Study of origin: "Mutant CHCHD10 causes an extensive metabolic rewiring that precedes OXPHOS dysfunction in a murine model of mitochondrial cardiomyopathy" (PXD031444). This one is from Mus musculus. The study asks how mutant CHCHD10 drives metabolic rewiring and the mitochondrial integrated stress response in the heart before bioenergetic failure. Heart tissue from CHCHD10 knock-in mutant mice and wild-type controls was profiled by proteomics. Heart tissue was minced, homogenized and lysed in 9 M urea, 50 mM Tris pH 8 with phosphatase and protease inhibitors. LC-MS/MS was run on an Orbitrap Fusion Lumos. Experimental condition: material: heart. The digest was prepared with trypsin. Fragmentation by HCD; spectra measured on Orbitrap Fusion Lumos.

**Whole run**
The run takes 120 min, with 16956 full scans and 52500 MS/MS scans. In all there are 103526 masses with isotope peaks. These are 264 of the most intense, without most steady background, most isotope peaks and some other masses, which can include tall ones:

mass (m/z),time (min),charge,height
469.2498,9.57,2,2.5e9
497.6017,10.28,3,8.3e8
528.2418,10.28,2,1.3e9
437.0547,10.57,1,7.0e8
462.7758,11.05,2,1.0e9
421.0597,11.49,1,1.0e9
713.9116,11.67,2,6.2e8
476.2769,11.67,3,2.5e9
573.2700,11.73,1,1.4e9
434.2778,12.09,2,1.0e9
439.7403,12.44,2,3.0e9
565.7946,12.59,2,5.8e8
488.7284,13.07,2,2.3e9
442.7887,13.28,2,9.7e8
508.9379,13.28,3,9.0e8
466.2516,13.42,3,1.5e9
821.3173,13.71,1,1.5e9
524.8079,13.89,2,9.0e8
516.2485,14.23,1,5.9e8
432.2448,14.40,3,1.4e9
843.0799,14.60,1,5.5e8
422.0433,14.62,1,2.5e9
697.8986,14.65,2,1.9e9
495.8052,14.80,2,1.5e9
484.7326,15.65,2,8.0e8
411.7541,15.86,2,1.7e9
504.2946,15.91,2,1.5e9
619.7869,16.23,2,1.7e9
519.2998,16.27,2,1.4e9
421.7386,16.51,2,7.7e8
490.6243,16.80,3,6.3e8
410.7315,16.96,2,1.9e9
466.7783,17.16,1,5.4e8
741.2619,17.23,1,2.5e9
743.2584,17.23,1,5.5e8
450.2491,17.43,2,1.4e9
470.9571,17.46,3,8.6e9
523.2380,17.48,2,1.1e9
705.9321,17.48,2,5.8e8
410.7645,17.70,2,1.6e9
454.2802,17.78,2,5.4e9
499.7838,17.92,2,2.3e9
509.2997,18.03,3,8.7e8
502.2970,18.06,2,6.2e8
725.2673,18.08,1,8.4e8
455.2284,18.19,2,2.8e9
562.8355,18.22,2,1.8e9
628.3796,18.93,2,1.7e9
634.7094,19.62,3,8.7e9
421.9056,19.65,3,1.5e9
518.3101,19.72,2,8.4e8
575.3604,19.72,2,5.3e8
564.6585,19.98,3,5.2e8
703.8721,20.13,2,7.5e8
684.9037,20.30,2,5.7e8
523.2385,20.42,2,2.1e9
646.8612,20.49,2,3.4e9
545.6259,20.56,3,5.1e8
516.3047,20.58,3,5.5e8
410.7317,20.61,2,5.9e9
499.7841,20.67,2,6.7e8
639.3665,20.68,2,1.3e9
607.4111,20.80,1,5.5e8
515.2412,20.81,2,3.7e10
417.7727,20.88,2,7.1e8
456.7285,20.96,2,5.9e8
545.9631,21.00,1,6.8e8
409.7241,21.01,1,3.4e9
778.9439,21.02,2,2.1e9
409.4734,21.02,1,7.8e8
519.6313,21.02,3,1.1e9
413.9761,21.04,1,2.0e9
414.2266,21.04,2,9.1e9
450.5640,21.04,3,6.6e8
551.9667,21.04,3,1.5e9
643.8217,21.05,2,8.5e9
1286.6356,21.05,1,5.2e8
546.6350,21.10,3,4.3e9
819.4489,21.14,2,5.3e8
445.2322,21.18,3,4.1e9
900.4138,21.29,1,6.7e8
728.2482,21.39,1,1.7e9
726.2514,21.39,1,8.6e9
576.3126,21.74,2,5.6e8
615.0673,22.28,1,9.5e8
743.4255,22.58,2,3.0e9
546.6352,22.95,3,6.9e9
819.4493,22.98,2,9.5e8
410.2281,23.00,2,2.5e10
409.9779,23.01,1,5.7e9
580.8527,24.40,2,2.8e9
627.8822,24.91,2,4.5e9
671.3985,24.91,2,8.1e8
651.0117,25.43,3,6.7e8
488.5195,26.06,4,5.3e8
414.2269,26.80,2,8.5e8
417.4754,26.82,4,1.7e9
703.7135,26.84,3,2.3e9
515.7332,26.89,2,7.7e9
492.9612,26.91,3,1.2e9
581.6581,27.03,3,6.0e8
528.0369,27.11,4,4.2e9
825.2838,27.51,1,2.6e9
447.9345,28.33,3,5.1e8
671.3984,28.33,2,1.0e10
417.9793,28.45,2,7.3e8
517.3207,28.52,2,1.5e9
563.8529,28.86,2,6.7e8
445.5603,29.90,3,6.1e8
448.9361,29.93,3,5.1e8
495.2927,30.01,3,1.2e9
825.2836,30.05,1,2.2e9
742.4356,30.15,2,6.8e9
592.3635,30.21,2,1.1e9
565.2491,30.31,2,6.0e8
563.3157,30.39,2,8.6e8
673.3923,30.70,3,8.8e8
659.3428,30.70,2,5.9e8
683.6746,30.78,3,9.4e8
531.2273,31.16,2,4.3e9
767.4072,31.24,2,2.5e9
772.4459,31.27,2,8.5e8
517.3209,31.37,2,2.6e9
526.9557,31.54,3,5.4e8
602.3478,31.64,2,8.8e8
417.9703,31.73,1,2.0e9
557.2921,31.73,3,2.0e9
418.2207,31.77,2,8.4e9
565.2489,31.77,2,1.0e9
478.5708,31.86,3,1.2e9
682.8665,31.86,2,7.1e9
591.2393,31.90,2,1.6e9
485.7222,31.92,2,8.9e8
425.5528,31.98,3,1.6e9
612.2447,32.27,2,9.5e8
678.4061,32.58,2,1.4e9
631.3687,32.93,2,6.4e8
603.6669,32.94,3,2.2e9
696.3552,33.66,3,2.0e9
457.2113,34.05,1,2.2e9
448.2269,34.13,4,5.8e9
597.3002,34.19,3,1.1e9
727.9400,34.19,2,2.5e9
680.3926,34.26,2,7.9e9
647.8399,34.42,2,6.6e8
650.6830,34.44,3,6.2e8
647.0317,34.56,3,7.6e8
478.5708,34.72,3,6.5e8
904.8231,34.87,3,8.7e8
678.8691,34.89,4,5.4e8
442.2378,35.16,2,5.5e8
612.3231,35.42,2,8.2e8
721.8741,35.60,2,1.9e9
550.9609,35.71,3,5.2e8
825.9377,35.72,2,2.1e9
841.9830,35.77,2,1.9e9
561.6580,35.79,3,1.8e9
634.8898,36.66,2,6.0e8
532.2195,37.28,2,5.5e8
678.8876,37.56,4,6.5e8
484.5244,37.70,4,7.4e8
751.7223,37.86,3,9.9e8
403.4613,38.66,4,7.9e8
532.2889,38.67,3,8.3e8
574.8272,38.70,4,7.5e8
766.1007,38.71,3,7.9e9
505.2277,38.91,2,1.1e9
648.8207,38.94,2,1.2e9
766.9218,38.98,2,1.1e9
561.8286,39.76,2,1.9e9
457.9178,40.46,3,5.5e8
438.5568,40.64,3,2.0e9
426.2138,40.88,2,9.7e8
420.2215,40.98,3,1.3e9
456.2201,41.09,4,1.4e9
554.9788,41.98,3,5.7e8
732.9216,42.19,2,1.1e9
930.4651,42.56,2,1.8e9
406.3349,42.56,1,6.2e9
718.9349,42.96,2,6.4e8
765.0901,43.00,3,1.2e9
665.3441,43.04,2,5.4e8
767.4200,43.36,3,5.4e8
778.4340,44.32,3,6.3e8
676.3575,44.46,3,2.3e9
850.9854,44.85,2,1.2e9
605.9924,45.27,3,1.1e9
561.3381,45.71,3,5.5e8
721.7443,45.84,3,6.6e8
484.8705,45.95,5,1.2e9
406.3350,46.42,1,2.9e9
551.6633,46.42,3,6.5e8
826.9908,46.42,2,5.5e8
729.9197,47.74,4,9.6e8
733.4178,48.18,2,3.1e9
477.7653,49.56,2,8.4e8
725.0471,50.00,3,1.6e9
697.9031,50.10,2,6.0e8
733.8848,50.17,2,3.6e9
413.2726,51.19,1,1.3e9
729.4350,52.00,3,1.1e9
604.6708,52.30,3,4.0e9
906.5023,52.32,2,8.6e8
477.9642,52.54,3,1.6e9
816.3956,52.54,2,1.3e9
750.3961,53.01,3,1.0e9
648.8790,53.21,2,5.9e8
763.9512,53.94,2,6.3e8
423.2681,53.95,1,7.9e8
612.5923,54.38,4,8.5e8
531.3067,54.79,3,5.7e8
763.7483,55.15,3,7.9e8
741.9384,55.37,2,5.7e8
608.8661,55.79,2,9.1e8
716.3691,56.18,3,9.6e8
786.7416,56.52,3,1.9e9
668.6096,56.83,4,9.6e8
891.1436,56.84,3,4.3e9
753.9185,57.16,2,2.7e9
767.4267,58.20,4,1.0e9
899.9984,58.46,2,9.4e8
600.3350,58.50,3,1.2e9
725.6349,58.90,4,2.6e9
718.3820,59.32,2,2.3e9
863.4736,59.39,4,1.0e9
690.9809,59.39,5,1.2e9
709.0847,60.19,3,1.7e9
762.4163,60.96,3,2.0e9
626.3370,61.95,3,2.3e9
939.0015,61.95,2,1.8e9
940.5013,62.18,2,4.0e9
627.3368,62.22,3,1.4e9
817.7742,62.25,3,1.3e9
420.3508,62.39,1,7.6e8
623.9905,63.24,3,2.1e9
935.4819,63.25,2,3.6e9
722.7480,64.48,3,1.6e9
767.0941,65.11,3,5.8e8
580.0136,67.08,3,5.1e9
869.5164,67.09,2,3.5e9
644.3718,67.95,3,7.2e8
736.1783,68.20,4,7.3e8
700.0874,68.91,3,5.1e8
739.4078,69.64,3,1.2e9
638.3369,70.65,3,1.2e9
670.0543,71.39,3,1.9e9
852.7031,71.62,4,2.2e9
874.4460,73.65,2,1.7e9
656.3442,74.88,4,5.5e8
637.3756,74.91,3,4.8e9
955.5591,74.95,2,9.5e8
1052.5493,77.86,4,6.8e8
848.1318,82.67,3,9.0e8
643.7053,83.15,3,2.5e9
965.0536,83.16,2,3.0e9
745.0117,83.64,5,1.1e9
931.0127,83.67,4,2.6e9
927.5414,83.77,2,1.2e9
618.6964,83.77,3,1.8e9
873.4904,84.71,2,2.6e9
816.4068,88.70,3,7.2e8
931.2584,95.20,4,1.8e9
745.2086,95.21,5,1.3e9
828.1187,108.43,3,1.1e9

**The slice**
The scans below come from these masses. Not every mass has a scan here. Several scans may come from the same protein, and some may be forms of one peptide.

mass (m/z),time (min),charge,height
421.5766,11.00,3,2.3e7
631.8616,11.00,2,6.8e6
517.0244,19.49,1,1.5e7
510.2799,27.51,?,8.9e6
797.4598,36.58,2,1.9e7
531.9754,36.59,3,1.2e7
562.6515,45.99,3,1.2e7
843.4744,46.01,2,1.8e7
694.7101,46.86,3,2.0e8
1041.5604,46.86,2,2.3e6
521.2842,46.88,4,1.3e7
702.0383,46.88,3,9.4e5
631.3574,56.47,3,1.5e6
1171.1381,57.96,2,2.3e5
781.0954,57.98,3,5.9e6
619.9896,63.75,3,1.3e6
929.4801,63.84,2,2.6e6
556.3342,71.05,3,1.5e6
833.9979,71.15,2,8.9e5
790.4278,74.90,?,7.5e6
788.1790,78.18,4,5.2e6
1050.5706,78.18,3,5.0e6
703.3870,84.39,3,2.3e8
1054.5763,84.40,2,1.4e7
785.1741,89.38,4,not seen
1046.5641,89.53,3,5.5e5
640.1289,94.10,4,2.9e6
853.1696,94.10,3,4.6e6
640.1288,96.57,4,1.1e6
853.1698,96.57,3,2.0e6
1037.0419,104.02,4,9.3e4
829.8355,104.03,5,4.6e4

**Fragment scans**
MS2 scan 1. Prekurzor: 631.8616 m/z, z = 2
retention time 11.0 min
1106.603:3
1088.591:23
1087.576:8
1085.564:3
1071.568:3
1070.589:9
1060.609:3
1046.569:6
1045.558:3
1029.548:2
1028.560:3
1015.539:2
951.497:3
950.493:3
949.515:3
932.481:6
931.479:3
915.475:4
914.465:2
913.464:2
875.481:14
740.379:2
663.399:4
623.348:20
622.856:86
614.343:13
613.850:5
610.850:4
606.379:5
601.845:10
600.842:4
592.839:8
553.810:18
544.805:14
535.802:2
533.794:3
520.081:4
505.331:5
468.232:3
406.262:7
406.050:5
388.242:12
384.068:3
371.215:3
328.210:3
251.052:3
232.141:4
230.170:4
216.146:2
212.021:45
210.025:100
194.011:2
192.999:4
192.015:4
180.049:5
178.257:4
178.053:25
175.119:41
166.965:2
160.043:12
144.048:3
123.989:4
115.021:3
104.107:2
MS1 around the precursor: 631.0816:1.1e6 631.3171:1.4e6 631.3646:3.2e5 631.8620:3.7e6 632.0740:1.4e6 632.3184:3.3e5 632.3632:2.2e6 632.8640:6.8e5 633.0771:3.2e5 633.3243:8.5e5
Top candidate: [+304.2071]-TVTGPDGRR - 95%
Source protein: Fibrinogen alpha chain (Fga, E9PV24)
Explained peaks:
y1	175.12
y3-NH3	371.22
y3	388.24
b1	406.26
b2	505.33
b8-H2O^2	535.80
b8^2	544.81
b3	606.38
precursor-H2O^2	622.86
precursor-NH3^2	623.35
b4	663.40
y7-H2O	740.38
b6	875.48
b8-H2O	1070.59
b8-NH3	1071.57

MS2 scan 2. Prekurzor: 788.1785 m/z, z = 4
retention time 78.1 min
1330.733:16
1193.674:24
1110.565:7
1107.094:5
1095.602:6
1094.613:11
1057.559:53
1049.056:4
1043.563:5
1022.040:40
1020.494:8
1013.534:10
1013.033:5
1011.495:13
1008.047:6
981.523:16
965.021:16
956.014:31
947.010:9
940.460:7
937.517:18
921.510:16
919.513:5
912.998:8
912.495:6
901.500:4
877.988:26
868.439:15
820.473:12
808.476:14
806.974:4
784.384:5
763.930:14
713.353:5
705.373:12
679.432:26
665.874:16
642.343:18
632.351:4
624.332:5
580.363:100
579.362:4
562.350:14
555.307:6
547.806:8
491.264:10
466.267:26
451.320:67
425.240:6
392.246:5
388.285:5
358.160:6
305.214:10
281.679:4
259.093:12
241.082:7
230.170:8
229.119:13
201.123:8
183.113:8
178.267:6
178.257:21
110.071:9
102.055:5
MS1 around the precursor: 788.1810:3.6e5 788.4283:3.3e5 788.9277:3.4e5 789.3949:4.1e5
Top candidate: [+304.2071]-SYSPELIVHPVLDSSNAVEEVEK[+304.2071] - 99%
Source protein: ATP-dependent (S)-NAD(P)H-hydrate dehydratase (Naxd, Q9CZ42)
Explained peaks:
imm. E	102.06
imm. H	110.07
int. LD-CO	201.12
int. LD	229.12
int. EE-H2O	241.08
int. EE	259.09
y2-H2O^2	281.68
tag ion	305.21
int. VEE	358.16
b1	392.25
int. PVLD	425.24
y1	451.32
b2	555.31
y2-H2O	562.35
y2	580.36
b3-H2O	624.33
b3	642.34
b9^2	665.87
y3	679.43
b11^2	763.93
y4	808.48
b12^2	820.47
b5	868.44
b13^2	877.99
b14-H2O^2	912.50
b14-H2O^2 M+1	913.00
y5-H2O	919.51
b14^2	921.51
y5	937.52
b15-H2O^2	956.01
b15^2	965.02
b6	981.52
b16-H2O^2	1013.03
b16-NH3^2	1013.53
b16^2	1022.04
b17-NH3^2	1049.06
b17^2	1057.56
b7	1094.61
b18^2	1107.09
b8	1193.67
b9	1330.73

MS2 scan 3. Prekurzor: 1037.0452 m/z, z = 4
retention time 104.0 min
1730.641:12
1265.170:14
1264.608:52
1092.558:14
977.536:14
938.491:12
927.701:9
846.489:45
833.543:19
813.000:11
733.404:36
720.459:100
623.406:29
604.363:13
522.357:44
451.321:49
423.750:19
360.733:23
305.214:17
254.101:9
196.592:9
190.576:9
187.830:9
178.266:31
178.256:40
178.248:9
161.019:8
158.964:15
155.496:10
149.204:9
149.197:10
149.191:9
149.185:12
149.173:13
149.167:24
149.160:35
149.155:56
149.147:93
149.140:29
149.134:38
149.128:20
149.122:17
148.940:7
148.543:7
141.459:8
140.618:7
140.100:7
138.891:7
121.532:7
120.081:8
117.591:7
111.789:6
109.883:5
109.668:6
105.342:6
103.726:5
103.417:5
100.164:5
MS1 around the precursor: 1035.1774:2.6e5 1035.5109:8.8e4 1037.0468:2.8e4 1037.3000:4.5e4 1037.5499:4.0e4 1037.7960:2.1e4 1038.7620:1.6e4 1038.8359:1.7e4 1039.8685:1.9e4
Top candidate: [+304.2071]-ALDELMDGDIIVFQK[+304.2071]DDPENDNSELPTAK[+304.2071] - 90%
Source protein: Ubiquitin carboxyl-terminal hydrolase 7 (Usp7, Q6A4J8)
Explained peaks:
imm. F	120.08
tag ion	305.21
y4^2	360.73
y1	451.32
y2	522.36
b3	604.36
y3	623.41
y4	720.46
b4	733.40
y5	833.54
b5	846.49
b6	977.54
b7	1092.56
b9	1264.61

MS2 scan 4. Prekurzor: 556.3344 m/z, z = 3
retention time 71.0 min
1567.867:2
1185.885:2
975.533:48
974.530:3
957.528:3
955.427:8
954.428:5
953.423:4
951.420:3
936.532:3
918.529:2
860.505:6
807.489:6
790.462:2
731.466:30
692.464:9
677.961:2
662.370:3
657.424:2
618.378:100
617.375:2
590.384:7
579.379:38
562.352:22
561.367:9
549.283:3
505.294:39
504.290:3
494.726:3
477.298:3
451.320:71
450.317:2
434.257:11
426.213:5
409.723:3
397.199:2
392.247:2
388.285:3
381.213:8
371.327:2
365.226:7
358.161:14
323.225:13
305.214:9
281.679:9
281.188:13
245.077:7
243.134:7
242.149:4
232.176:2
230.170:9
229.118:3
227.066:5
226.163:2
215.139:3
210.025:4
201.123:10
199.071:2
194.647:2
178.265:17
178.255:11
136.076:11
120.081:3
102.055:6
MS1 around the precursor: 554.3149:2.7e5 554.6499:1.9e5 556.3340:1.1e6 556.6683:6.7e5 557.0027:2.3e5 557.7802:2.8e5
Top candidate: [+304.2071]-EAILEDLQK[+304.2071] - 99%
Source protein: Long-chain-fatty-acid--CoA ligase 5 (Acsl5, Q8JZR0)
Explained peaks:
imm. E	102.06
int. DL-CO	201.12
int. LE-CO	215.14
y1^2	226.16
int. ED-H2O	227.07
int. DL	229.12
int. LQ	242.15
int. LE	243.13
int. ED	245.08
y2-NH3^2	281.68
tag ion	305.21
int. LED	358.16
b1	434.26
y1	451.32
a2	477.30
b2	505.29
y2-H2O	561.37
y2-NH3	562.35
y2	579.38
a3	590.38
y8^2	617.38
b3	618.38
y3	692.46
b4	731.47
y4-NH3	790.46
y4	807.49
b5	860.51
y5-H2O	918.53
y5	936.53
b6-H2O	957.53
b6	975.53

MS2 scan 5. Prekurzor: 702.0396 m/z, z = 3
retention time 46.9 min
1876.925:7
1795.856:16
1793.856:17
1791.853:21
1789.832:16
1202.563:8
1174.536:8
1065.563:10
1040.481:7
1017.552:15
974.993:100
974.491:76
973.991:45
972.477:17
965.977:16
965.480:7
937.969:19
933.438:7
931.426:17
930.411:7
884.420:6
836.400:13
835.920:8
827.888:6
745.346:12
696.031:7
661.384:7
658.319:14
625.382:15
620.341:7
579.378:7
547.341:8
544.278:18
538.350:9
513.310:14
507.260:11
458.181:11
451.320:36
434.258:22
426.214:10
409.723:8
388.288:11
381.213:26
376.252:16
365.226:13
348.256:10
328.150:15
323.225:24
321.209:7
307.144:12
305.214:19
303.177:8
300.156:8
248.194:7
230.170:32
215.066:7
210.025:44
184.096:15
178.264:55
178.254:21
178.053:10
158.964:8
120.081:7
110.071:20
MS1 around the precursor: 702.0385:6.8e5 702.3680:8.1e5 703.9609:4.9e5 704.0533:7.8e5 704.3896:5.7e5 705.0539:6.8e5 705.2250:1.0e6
Top candidate: [+304.2071]-EINLQDYEGHQK[+304.2071] with a sodium ion in place of a proton (+21.982 Da) (unlocalised) - 40%
Source protein: Fibrinogen alpha chain (Fga, E9PV24), if the peptide is right
Explained peaks:
imm. H	110.07
tag ion	305.21
b1	434.26
y1	451.32
y6^2	544.28
b2	547.34
y2	579.38
b3	661.38
precursor-H2O^3	696.03
y11^2	835.92
b6	1017.55
y7	1202.56

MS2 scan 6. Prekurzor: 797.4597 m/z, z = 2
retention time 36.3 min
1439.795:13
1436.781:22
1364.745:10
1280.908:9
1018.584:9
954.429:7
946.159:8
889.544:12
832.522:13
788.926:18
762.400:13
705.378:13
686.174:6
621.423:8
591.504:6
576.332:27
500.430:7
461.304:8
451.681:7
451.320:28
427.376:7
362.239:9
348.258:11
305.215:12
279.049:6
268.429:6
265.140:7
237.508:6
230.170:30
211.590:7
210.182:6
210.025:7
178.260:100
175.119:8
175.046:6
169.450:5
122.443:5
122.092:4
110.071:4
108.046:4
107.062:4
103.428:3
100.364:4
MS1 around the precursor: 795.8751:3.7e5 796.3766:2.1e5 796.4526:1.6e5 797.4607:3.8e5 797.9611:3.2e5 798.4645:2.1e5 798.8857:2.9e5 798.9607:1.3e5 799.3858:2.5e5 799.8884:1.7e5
Top candidate: [+304.2071]-GVDEGPNGLK[+304.2071] - 99%
Source protein: Glycerol-3-phosphate dehydrogenase [NAD(+)], cytoplasmic (Gpd1, P13707)
Explained peaks:
tag ion	305.22
b1	362.24
y1	451.32
b2	461.30
b3	576.33
y3	621.42
b4	705.38
b5	762.40
y5	832.52
y6	889.54
y7	1018.58

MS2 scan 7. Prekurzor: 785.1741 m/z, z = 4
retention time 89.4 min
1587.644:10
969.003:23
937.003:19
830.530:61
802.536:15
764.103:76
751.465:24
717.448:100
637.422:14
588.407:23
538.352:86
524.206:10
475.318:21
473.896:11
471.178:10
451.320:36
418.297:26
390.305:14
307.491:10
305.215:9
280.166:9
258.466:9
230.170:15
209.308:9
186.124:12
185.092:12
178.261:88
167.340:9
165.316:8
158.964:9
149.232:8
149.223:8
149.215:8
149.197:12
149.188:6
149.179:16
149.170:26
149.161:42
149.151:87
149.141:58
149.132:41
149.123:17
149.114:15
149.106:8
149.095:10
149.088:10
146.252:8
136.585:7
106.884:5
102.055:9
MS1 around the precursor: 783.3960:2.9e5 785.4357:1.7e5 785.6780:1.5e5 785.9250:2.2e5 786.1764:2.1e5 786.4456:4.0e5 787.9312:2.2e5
Top candidate: [+304.2071]-GLIEIPSLSEENEINDTEVNVSK[+304.2071] - 90%
Source protein: Activator of 90 kDa heat shock protein ATPase homolog 2 (Ahsa2, Q8N9S3)
Explained peaks:
imm. E	102.06
tag ion	305.22
y1	451.32
b2	475.32
y2	538.35
b3	588.41
y3	637.42
b4	717.45
y4	751.47
a5	802.54
b5	830.53

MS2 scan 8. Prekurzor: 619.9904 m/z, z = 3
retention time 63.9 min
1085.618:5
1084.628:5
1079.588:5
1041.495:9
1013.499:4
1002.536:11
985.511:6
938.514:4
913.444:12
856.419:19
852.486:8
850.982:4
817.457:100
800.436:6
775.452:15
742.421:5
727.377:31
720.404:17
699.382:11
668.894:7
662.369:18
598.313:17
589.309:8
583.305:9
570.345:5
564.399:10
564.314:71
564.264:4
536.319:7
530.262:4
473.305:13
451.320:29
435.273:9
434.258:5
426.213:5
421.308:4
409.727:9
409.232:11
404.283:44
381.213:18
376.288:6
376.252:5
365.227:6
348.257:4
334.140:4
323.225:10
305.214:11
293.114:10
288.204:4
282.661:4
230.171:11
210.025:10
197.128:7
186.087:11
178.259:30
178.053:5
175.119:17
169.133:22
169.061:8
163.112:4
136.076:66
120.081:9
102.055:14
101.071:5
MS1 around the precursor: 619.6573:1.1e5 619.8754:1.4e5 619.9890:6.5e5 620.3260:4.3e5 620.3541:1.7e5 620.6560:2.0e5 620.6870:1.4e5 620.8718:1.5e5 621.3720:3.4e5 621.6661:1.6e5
Top candidate: [+304.2071]-VC[+57.0215]YEGQPVGEFIR - 98%
Source protein: Glycerol-3-phosphate dehydrogenase [NAD(+)], cytoplasmic (Gpd1, P13707)
Explained peaks:
imm. Q	101.07
imm. E	102.06
imm. F	120.08
imm. Y	136.08
int. PV-CO	169.13
y1	175.12
int. GQ	186.09
int. PV	197.13
y4^2	282.66
y2	288.20
int. YE	293.11
tag ion	305.21
int. GEF	334.14
a1	376.29
b1	404.28
y7^2	409.23
y3	435.27
int. PVGEF	530.26
a2	536.32
b2	564.31
a3	699.38
y6	720.40
b3	727.38
y7-NH3	800.44
y7	817.46
b4	856.42
b5	913.44
y9-NH3	985.51
y9	1002.54
a6	1013.50
b6	1041.50

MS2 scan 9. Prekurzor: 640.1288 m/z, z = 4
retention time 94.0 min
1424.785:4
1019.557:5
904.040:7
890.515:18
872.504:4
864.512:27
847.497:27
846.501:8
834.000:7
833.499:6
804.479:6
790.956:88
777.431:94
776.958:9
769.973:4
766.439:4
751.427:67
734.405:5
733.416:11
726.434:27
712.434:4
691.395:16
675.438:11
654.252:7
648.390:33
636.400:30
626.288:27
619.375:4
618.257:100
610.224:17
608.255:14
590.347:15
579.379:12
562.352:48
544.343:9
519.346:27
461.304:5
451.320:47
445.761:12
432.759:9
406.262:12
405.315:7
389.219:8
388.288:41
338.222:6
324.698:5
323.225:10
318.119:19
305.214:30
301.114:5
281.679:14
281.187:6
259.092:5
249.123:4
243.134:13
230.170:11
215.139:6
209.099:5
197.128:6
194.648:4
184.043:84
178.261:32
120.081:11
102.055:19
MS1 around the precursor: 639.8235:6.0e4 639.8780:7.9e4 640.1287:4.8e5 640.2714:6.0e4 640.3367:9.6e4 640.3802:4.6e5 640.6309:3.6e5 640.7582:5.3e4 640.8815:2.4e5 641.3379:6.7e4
Top candidate: [+304.2071]-TIEELEK[+304.2071]ELLN[+0.9840]GQK[+304.2071] - 99%
Source protein: Glycerol-3-phosphate dehydrogenase 1-like protein (Gpd1l, Q3ULJ0)
Explained peaks:
imm. E	102.06
int. IE-CO	215.14
int. IE	243.13
int. EE	259.09
y2-NH3^2	281.68
int. N[+0.9840]GQ	301.11
tag ion	305.21
b1	406.26
y5^2	432.76
y1	451.32
b2	519.35
y2-NH3	562.35
y2	579.38
y3-NH3	619.38
y3	636.40
b3	648.39
int. LEK[+304.2071]	675.44
int. EK[+304.2071]E	691.40
b7^2	726.43
y4-H2O	733.42
y4-NH3	734.41
y4	751.43
y8^2	769.97
b4	777.43
b8^2	790.96
int. ELEK[+304.2071]	804.48
b9^2	847.50
y5	864.51
b5-H2O	872.50
b5	890.52
b10^2	904.04
b6	1019.56

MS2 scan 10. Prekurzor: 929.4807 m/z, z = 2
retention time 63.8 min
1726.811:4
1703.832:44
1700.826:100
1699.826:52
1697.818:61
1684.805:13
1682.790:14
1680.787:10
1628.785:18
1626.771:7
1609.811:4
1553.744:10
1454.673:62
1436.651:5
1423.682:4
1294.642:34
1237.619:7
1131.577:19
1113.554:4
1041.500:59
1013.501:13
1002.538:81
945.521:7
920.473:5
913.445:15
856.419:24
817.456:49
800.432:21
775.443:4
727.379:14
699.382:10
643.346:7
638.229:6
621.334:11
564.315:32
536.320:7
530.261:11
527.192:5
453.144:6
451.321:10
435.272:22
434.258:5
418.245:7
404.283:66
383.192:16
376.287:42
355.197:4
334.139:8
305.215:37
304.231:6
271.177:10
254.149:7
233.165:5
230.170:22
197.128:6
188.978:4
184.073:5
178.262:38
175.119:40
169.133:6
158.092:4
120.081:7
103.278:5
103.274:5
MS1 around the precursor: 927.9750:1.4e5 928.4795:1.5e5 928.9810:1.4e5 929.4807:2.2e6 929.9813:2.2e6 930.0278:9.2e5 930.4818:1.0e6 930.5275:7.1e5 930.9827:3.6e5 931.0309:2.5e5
The same neutral mass as scan 8, at another charge and at about the same time. Recurring here: that scan's b3, b4, b5, b6, y1, y3, y7 and y9.
Top candidate: [+304.2071]-VC[+57.0215]YEGQPVGEFIR - 99%
Source protein: Glycerol-3-phosphate dehydrogenase [NAD(+)], cytoplasmic (Gpd1, P13707)
Explained peaks:
imm. F	120.08
y1-NH3	158.09
int. PV-CO	169.13
y1	175.12
int. PV	197.13
int. PVG	254.15
y2-NH3	271.18
tag ion	305.22
int. GEF	334.14
a1	376.29
int. PVGE	383.19
b1	404.28
y3-NH3	418.25
y3	435.27
int. C[+57.0215]YE	453.14
int. PVGEF	530.26
a2	536.32
b2	564.32
y5	621.33
int. PVGEFI	643.35
a3	699.38
b3	727.38
y7-NH3	800.43
y7	817.46
b4	856.42
b5	913.45
precursor-H2O^2	920.47
y8	945.52
y9	1002.54
a6	1013.50
b6	1041.50
y10	1131.58
b8	1237.62
b9	1294.64
b10	1423.68
y12-H2O	1436.65
y12	1454.67

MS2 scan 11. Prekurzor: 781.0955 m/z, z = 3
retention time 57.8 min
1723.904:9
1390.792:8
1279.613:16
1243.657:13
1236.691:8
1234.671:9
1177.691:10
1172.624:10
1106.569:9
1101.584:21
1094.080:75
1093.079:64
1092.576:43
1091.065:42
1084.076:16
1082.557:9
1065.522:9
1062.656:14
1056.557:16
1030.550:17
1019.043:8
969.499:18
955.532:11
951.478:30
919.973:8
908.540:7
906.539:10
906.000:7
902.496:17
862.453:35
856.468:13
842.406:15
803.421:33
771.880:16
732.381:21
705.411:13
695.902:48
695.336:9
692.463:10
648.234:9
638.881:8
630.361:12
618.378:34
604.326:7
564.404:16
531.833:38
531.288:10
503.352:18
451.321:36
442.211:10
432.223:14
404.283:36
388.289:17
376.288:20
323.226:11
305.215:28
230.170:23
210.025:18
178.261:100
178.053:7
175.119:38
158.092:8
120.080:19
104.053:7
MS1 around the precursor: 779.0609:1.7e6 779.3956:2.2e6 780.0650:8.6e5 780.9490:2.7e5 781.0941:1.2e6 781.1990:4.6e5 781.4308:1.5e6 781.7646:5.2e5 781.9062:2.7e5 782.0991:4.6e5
Top candidate: [+304.2071]-VVDSMDNVDK[+304.2071]VVQER - 99%
Source protein: Large ribosomal subunit protein uL29m (Mrpl47, Q8K2Y7)
Explained peaks:
imm. M	104.05
y1-NH3	158.09
y1	175.12
tag ion	305.22
a1	376.29
b1	404.28
y3	432.22
b2	503.35
y4	531.29
y6^2	531.83
b3	618.38
y5	630.36
y8^2	638.88
y9^2	695.90
b4	705.41
b10^2	856.47
y12^2	862.45
b11^2	906.00
y13^2	919.97
b6	951.48
b12^2	955.53
y14^2	969.50
y6	1062.66
b7	1065.52
b14^2	1084.08
y7	1177.69
b9	1279.61
y9	1390.79
y12	1723.90

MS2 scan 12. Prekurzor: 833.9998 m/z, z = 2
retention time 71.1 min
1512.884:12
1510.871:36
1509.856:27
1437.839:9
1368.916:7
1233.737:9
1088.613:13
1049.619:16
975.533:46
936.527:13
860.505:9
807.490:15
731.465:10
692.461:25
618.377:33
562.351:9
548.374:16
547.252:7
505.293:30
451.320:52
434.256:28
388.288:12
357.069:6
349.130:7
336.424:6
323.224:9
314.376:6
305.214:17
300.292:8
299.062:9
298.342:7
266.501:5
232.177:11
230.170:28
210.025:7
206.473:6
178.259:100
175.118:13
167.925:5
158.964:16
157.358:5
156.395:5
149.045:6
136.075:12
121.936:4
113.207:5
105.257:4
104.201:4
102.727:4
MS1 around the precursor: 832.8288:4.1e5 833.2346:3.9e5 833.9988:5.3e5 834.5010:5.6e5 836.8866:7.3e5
The same neutral mass as scan 4, in a different charge state and at about the same time. Recurring here: that scan's b3, b4, b5, b6, y1, y3, y4 and y5.
Top candidate: [+304.2071]-EAILEDLQK[+304.2071] - 99%
Source protein: Long-chain-fatty-acid--CoA ligase 5 (Acsl5, Q8JZR0)
Explained peaks:
tag ion	305.21
b1	434.26
y1	451.32
b2	505.29
y2-NH3	562.35
b3	618.38
y3	692.46
b4	731.47
y4	807.49
b5	860.51
y5	936.53
b6	975.53
y6	1049.62
b7	1088.61
y8	1233.74

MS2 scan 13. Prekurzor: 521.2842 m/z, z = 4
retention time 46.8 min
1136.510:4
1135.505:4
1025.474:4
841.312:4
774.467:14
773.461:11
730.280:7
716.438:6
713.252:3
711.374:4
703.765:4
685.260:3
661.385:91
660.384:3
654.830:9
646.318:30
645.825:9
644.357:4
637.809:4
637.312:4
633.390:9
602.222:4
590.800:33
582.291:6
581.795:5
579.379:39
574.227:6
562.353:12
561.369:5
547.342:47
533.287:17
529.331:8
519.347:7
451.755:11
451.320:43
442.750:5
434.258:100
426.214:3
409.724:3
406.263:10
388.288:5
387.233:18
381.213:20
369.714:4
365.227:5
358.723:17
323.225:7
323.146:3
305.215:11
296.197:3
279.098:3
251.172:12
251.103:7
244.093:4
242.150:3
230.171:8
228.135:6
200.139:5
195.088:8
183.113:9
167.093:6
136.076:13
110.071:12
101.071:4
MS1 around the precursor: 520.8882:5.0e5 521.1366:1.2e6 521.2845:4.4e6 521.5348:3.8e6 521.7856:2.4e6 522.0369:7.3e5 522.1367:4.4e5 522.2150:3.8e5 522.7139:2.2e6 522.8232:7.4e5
Top candidate: [+304.2071]-EINLQDYEGHQK[+304.2071] - 99%
Source protein: Fibrinogen alpha chain (Fga, E9PV24)
Explained peaks:
imm. Q	101.07
imm. H	110.07
imm. Y	136.08
int. GH-CO	167.09
int. GH	195.09
int. IN-CO	200.14
int. IN	228.14
int. LQ	242.15
int. QD	244.09
int. DY-CO	251.10
int. DY	279.10
tag ion	305.22
int. GHQ	323.15
y3^2	358.72
y4^2	387.23
a1	406.26
b1	434.26
y5-H2O^2	442.75
y1	451.32
y5^2	451.76
a2	519.35
b2-H2O	529.33
y6^2	533.29
b2	547.34
y2-H2O	561.37
y2-NH3	562.35
y2	579.38
y7-H2O^2	581.80
y7-NH3^2	582.29
y7^2	590.80
a3	633.39
b3-NH3	644.36
y8-H2O^2	645.83
y8-NH3^2	646.32
y8^2	654.83
b3	661.39
y9^2	711.37
y3	716.44
y4	773.46
b4	774.47

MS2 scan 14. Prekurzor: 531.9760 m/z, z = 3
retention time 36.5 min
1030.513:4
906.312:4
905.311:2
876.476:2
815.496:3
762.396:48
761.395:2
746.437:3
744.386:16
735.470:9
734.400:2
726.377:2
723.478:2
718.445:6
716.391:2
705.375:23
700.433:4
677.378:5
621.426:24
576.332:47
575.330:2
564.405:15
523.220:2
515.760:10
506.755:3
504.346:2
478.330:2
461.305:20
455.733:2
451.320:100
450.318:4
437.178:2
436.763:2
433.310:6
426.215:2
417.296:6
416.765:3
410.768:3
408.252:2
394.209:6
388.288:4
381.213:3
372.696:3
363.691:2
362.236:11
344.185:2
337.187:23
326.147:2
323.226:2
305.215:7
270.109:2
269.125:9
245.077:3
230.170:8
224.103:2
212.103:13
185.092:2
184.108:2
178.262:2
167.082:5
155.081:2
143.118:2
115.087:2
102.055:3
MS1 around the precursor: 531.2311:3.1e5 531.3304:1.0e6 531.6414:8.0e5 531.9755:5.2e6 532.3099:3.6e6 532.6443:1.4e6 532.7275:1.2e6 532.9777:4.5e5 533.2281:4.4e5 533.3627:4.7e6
The same neutral mass as scan 6, in a different charge state and at about the same time. The peaks in common include that scan's b1, b2, b3, b4, b5, y1 and y3.
Top candidate: [+304.2071]-GVDEGPNGLK[+304.2071] - 99%
Source protein: Glycerol-3-phosphate dehydrogenase [NAD(+)], cytoplasmic (Gpd1, P13707)
Explained peaks:
imm. E	102.06
int. GP	155.08
int. PN-CO	184.11
int. PN	212.10
int. DE	245.08
int. GPN	269.13
tag ion	305.22
int. GPNG	326.15
b1	362.24
y5-NH3^2	408.25
y5^2	416.77
a2	433.31
y6-NH3^2	436.76
y1	451.32
b2	461.31
y2	564.41
b3	576.33
y3	621.43
a4	677.38
b4	705.38
y4-NH3	718.45
a5	734.40
y4	735.47
b5-H2O	744.39
b5	762.40
y5-NH3	815.50
b8	1030.51

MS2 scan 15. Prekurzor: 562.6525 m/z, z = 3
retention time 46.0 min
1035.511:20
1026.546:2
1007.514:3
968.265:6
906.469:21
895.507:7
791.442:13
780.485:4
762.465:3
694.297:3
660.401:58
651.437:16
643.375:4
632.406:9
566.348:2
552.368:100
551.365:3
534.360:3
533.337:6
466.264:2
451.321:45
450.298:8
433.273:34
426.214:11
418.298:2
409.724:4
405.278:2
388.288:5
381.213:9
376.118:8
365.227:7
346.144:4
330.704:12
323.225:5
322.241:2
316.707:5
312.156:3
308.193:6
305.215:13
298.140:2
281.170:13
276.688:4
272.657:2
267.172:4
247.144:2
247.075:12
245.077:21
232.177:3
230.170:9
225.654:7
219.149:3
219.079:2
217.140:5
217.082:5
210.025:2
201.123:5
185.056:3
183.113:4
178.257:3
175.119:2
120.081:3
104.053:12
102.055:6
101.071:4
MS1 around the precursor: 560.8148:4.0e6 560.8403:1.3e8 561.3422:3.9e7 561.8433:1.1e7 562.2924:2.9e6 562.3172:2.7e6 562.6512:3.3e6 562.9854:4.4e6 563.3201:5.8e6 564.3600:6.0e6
Top candidate: [+304.2071]-QQVMDEVTK[+304.2071] - 99%
Source protein: Mitochondrial calcium uniporter regulator 1 (Mcur1, Q9CXD6)
Explained peaks:
imm. Q	101.07
imm. E	102.06
imm. M	104.05
int. VT-H2O	183.11
int. VT	201.12
int. DE-CO	217.08
int. MD-CO	219.08
int. DE	245.08
int. MD	247.08
y2^2	276.69
tag ion	305.22
int. VMD	346.14
int. MDE	376.12
a1	405.28
b1	433.27
y1	451.32
a2	533.34
y2-H2O	534.36
y2	552.37
a3	632.41
b3-NH3	643.38
y3	651.44
b3	660.40
y4-H2O	762.47
y4	780.49
b4	791.44
y5	895.51
b5	906.47
a6	1007.51
y6	1026.55
b6	1035.51

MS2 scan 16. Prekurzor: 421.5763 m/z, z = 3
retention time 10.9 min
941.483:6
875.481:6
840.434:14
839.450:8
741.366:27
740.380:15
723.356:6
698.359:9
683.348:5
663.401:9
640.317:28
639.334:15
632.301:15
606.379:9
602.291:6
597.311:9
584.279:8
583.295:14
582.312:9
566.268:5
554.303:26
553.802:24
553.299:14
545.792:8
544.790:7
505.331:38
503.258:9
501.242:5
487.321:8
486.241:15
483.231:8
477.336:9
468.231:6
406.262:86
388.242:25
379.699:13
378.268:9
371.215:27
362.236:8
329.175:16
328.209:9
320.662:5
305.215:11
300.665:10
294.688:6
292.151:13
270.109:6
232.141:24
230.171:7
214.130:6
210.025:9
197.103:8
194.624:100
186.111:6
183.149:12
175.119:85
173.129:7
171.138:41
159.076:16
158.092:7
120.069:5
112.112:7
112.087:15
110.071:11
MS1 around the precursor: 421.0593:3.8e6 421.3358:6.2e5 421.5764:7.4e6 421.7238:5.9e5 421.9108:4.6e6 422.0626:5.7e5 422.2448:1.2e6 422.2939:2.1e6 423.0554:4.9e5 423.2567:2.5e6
Same neutral mass as scan 1, at another charge and at about the same time. Shared peaks include that scan's b1, b2, b3, b4, b6, y1 and y3.
Top candidate: [+304.2071]-TVTGPDGRR - 99%
Source protein: Fibrinogen alpha chain (Fga, E9PV24)
Explained peaks:
imm. R-NH3	112.09
y1-NH3	158.09
int. TG	159.08
y1	175.12
y3-NH3^2	186.11
y3^2	194.62
int. GR	214.13
int. GPD	270.11
y5-NH3^2	292.15
y5^2	300.67
tag ion	305.22
y6-NH3^2	320.66
y6^2	329.18
y3-NH3	371.22
a1	378.27
y7^2	379.70
y3	388.24
b1	406.26
a2	477.34
y4-NH3	486.24
b2-H2O	487.32
b2	505.33
y5-H2O	582.31
y5-NH3	583.30
b3	606.38
y6-H2O	639.33
y6-NH3	640.32
b4	663.40
y7-H2O	740.38
y7-NH3	741.37
y8-H2O	839.45
y8-NH3	840.43
b6	875.48

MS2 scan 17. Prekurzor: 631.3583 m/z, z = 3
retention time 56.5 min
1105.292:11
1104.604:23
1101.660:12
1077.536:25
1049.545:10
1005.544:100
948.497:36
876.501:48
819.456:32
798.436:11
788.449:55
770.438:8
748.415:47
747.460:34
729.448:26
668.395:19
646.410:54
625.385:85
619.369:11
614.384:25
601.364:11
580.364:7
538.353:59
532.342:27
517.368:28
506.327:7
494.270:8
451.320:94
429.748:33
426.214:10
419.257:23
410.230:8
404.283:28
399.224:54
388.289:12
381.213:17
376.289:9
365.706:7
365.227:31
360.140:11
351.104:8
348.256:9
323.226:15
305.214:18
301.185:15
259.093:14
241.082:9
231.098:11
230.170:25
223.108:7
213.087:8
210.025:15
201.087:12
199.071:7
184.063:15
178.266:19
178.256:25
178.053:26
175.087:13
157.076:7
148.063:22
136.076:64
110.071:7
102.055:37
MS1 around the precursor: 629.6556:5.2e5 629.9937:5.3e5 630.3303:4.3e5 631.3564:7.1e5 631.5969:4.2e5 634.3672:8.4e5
Top candidate: [+304.2071]-VLETEEVYSSK[+304.2071] - 99%
Source protein: G protein-coupled receptor kinase 5 (Grk5, Q8VEB1)
Explained peaks:
imm. E	102.06
imm. Y	136.08
int. ET-H2O	213.09
int. ET	231.10
int. EE-H2O	241.08
int. EE	259.09
tag ion	305.21
int. ETE	360.14
a1	376.29
b1	404.28
y1	451.32
b2	517.37
y2	538.35
y3	625.39
b3	646.41
b4-H2O	729.45
b4	747.46
y4-H2O	770.44
y4	788.45
b5	876.50
b6	1005.54
b7	1104.60

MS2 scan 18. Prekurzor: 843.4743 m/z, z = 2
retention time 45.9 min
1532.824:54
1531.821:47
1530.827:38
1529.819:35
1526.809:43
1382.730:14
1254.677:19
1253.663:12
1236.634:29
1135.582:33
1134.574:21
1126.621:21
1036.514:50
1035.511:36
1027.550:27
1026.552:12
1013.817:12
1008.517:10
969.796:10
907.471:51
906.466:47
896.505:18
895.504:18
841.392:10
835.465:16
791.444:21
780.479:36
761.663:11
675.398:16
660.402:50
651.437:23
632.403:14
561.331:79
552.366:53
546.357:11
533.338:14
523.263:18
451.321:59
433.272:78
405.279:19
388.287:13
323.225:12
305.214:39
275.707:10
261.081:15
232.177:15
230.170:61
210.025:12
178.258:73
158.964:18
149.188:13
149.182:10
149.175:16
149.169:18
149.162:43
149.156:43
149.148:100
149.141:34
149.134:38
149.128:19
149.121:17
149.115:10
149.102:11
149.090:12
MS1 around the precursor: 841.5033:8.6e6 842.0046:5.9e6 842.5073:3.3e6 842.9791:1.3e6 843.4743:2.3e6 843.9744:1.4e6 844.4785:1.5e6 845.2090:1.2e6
The same neutral mass as scan 15, in a different charge state and at about the same time. Shared peaks include that scan's b5, b6, y1, y2, y3, y4, y5 and y6.
Top candidate: [+304.2071]-QQVMDEVTK[+304.2071] - 99%
Source protein: Mitochondrial calcium uniporter regulator 1 (Mcur1, Q9CXD6)
Explained peaks:
tag ion	305.21
a1	405.28
b1	433.27
y1	451.32
a2	533.34
y2	552.37
b2	561.33
a3	632.40
y3	651.44
b3	660.40
y4	780.48
b4	791.44
y5	895.50
y5 M+1	896.51
b5	906.47
b5 M+1	907.47
y6	1026.55
b6	1035.51
b7	1134.57
y8-NH3	1236.63
y8	1253.66

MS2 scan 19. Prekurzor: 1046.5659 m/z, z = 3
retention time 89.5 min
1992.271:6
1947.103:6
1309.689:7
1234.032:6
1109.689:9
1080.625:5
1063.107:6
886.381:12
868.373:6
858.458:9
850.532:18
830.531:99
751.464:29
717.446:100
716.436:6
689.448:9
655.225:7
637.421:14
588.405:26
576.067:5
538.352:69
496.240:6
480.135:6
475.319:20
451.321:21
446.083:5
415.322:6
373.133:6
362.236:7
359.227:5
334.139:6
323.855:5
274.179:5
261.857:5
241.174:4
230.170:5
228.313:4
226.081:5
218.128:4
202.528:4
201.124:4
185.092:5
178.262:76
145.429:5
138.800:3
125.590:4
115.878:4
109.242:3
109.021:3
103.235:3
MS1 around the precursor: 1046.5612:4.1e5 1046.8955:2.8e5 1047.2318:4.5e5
Same neutral mass as scan 7, in a different charge state and at about the same time. Shared peaks include scan 7's b2, b3, b4, b5, y1, y2, y3 and y4.
Top candidate: [+304.2071]-GLIEIPSLSEENEINDTEVNVSK[+304.2071] - 99%
Source protein: Activator of 90 kDa heat shock protein ATPase homolog 2 (Ahsa2, Q8N9S3)
Explained peaks:
int. PS	185.09
int. SL	201.12
b1	362.24
int. EEN	373.13
y1	451.32
b2	475.32
y2	538.35
b3	588.41
y3	637.42
a4	689.45
b4	717.45
y4	751.46
b5	830.53
y5	850.53
y7	1080.63
b8-H2O	1109.69
y9	1309.69

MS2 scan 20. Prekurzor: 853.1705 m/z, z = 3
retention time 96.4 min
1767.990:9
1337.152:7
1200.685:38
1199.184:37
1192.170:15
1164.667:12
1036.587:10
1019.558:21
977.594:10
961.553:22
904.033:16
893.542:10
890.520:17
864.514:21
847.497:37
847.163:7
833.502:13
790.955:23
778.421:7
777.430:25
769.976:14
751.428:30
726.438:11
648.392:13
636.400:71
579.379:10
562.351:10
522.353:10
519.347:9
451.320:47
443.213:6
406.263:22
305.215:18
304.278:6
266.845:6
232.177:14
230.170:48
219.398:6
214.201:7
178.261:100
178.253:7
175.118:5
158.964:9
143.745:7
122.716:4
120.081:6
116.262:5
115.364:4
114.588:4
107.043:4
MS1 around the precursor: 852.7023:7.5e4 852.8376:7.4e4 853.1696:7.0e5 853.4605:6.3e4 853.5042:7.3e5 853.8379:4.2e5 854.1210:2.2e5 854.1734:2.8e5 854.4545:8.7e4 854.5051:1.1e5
The same neutral mass as scan 9, at another charge, but 2 min later. The peaks in common include that scan's b9^2, b10^2, y1, y2, y3, y4, y5 and y8^2.
Top candidate: [+304.2071]-TIEELEK[+304.2071]ELLN[+0.9840]GQK[+304.2071] - 99%
Source protein: Glycerol-3-phosphate dehydrogenase 1-like protein (Gpd1l, Q3ULJ0)
Explained peaks:
tag ion	305.22
b1	406.26
y1	451.32
b2	519.35
y2-NH3	562.35
y2	579.38
y3	636.40
b3	648.39
b7^2	726.44
y4	751.43
y8^2	769.98
b4	777.43
b8^2	790.96
precursor-H2O^3	847.16
b9^2	847.50
y5	864.51
b5	890.52
b10^2	904.03
b11^2	961.55
y6	977.59
b6	1019.56

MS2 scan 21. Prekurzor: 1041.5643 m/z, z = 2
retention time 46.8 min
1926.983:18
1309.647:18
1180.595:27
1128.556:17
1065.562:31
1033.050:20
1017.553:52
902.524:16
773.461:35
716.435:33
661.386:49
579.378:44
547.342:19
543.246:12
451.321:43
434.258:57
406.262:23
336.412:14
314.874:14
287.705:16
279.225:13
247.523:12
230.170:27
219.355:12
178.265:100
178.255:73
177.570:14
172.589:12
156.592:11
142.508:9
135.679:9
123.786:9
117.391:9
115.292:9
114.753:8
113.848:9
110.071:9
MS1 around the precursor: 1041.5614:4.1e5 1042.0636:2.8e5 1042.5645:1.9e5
The same neutral mass as scan 13, at another charge and at about the same time. The peaks in common include that scan's b1, b2, b3, y1, y2, y3 and y4.
Top candidate: [+304.2071]-EINLQDYEGHQK[+304.2071] - 99%
Source protein: Fibrinogen alpha chain (Fga, E9PV24)
Explained peaks:
imm. H	110.07
a1	406.26
b1	434.26
y1	451.32
b2	547.34
y2	579.38
b3	661.39
y3	716.44
y4	773.46
b5	902.52
b6	1017.55
precursor-NH3^2	1033.05
y6	1065.56
b7	1180.60
b8	1309.65

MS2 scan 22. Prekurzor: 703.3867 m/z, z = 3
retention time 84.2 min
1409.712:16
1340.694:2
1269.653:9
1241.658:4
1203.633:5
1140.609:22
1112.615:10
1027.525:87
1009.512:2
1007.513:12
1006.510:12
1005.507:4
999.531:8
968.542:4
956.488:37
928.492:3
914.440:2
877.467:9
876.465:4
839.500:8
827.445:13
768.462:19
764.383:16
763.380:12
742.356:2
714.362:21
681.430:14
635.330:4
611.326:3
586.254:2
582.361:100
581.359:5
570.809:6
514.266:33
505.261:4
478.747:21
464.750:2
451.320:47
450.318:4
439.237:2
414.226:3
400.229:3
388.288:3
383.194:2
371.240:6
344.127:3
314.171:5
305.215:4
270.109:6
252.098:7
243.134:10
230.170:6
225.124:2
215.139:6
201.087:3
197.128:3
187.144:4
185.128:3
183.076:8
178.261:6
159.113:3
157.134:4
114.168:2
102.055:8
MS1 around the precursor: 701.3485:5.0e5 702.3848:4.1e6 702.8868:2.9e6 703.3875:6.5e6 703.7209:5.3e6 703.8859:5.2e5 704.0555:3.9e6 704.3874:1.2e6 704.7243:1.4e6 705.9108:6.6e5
Top candidate: [+42.0106]-SGVRAVRISIESAC[+57.0215]EK[+304.2071] - 85%
Source protein: Mediator of RNA polymerase II transcription subunit 17 (Med17, Q8VCD5)
Explained peaks:
a1	102.06
y6-H2O^2	505.26
y6^2	514.27
y7^2	570.81
b7	768.46
y6-H2O	1009.51
y6	1027.53
y7	1140.61

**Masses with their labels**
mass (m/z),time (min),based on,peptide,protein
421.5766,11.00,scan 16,[+304.2071]-TVTGPDGRR,Fga
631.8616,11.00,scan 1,[+304.2071]-TVTGPDGRR,Fga
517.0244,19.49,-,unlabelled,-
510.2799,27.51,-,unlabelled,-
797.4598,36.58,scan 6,[+304.2071]-GVDEGPNGLK[+304.2071],Gpd1
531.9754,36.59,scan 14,[+304.2071]-GVDEGPNGLK[+304.2071],Gpd1
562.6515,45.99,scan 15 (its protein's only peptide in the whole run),[+304.2071]-QQVMDEVTK[+304.2071],Mcur1 (rests on one peptide)
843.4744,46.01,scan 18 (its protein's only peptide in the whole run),[+304.2071]-QQVMDEVTK[+304.2071],Mcur1 (rests on one peptide)
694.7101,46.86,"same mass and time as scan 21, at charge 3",[+304.2071]-EINLQDYEGHQK[+304.2071],Fga
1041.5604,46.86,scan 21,[+304.2071]-EINLQDYEGHQK[+304.2071],Fga
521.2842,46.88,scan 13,[+304.2071]-EINLQDYEGHQK[+304.2071],Fga
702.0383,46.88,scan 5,"[+304.2071]-EINLQDYEGHQK[+304.2071] plus a sodium ion in place of a proton (+21.982 Da), site not determined (only a guess)","Fga, if the peptide is right"
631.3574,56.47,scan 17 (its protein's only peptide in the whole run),[+304.2071]-VLETEEVYSSK[+304.2071],Grk5 (rests on one peptide)
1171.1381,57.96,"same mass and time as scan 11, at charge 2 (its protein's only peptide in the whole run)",[+304.2071]-VVDSMDNVDK[+304.2071]VVQER,Mrpl47 (rests on one peptide)
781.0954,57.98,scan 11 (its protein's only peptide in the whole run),[+304.2071]-VVDSMDNVDK[+304.2071]VVQER,Mrpl47 (rests on one peptide)
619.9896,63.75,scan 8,[+304.2071]-VC[+57.0215]YEGQPVGEFIR,Gpd1
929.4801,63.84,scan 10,[+304.2071]-VC[+57.0215]YEGQPVGEFIR,Gpd1
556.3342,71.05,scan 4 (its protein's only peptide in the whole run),[+304.2071]-EAILEDLQK[+304.2071],Acsl5 (rests on one peptide)
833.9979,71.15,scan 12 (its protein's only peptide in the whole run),[+304.2071]-EAILEDLQK[+304.2071],Acsl5 (rests on one peptide)
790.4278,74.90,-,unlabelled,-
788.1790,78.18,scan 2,[+304.2071]-SYSPELIVHPVLDSSNAVEEVEK[+304.2071],Naxd
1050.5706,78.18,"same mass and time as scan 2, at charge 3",[+304.2071]-SYSPELIVHPVLDSSNAVEEVEK[+304.2071],Naxd
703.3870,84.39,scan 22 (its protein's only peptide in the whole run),[+42.0106]-SGVRAVRISIESAC[+57.0215]EK[+304.2071],Med17 (rests on one peptide)
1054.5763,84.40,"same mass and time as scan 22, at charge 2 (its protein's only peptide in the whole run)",[+42.0106]-SGVRAVRISIESAC[+57.0215]EK[+304.2071],Med17 (rests on one peptide)
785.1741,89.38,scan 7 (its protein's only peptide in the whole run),[+304.2071]-GLIEIPSLSEENEINDTEVNVSK[+304.2071],Ahsa2 (rests on one peptide)
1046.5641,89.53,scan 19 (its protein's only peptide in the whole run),[+304.2071]-GLIEIPSLSEENEINDTEVNVSK[+304.2071],Ahsa2 (rests on one peptide)
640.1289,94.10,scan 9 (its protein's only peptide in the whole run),[+304.2071]-TIEELEK[+304.2071]ELLN[+0.9840]GQK[+304.2071],Gpd1l (rests on one peptide)
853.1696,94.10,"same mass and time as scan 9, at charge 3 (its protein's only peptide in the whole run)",[+304.2071]-TIEELEK[+304.2071]ELLN[+0.9840]GQK[+304.2071],Gpd1l (rests on one peptide)
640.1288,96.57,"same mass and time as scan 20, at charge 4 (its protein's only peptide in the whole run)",[+304.2071]-TIEELEK[+304.2071]ELLN[+0.9840]GQK[+304.2071],Gpd1l (rests on one peptide)
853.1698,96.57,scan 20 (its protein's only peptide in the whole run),[+304.2071]-TIEELEK[+304.2071]ELLN[+0.9840]GQK[+304.2071],Gpd1l (rests on one peptide)
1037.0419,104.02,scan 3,[+304.2071]-ALDELMDGDIIVFQK[+304.2071]DDPENDNSELPTAK[+304.2071],Usp7
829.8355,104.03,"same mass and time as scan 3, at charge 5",[+304.2071]-ALDELMDGDIIVFQK[+304.2071]DDPENDNSELPTAK[+304.2071],Usp7

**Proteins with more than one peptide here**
- Scans 1, 13, 16 and 21: 2 peptides of Fibrinogen alpha chain (Fga, E9PV24). These scans cover residues 192-203 and 415-423 of its 789 residues. Scan 5 may belong here too.
- Scans 6, 8, 10 and 14: 2 peptides of Glycerol-3-phosphate dehydrogenase [NAD(+)], cytoplasmic (Gpd1, P13707). These scans cover residues 121-130 and 328-340 of its 349 residues.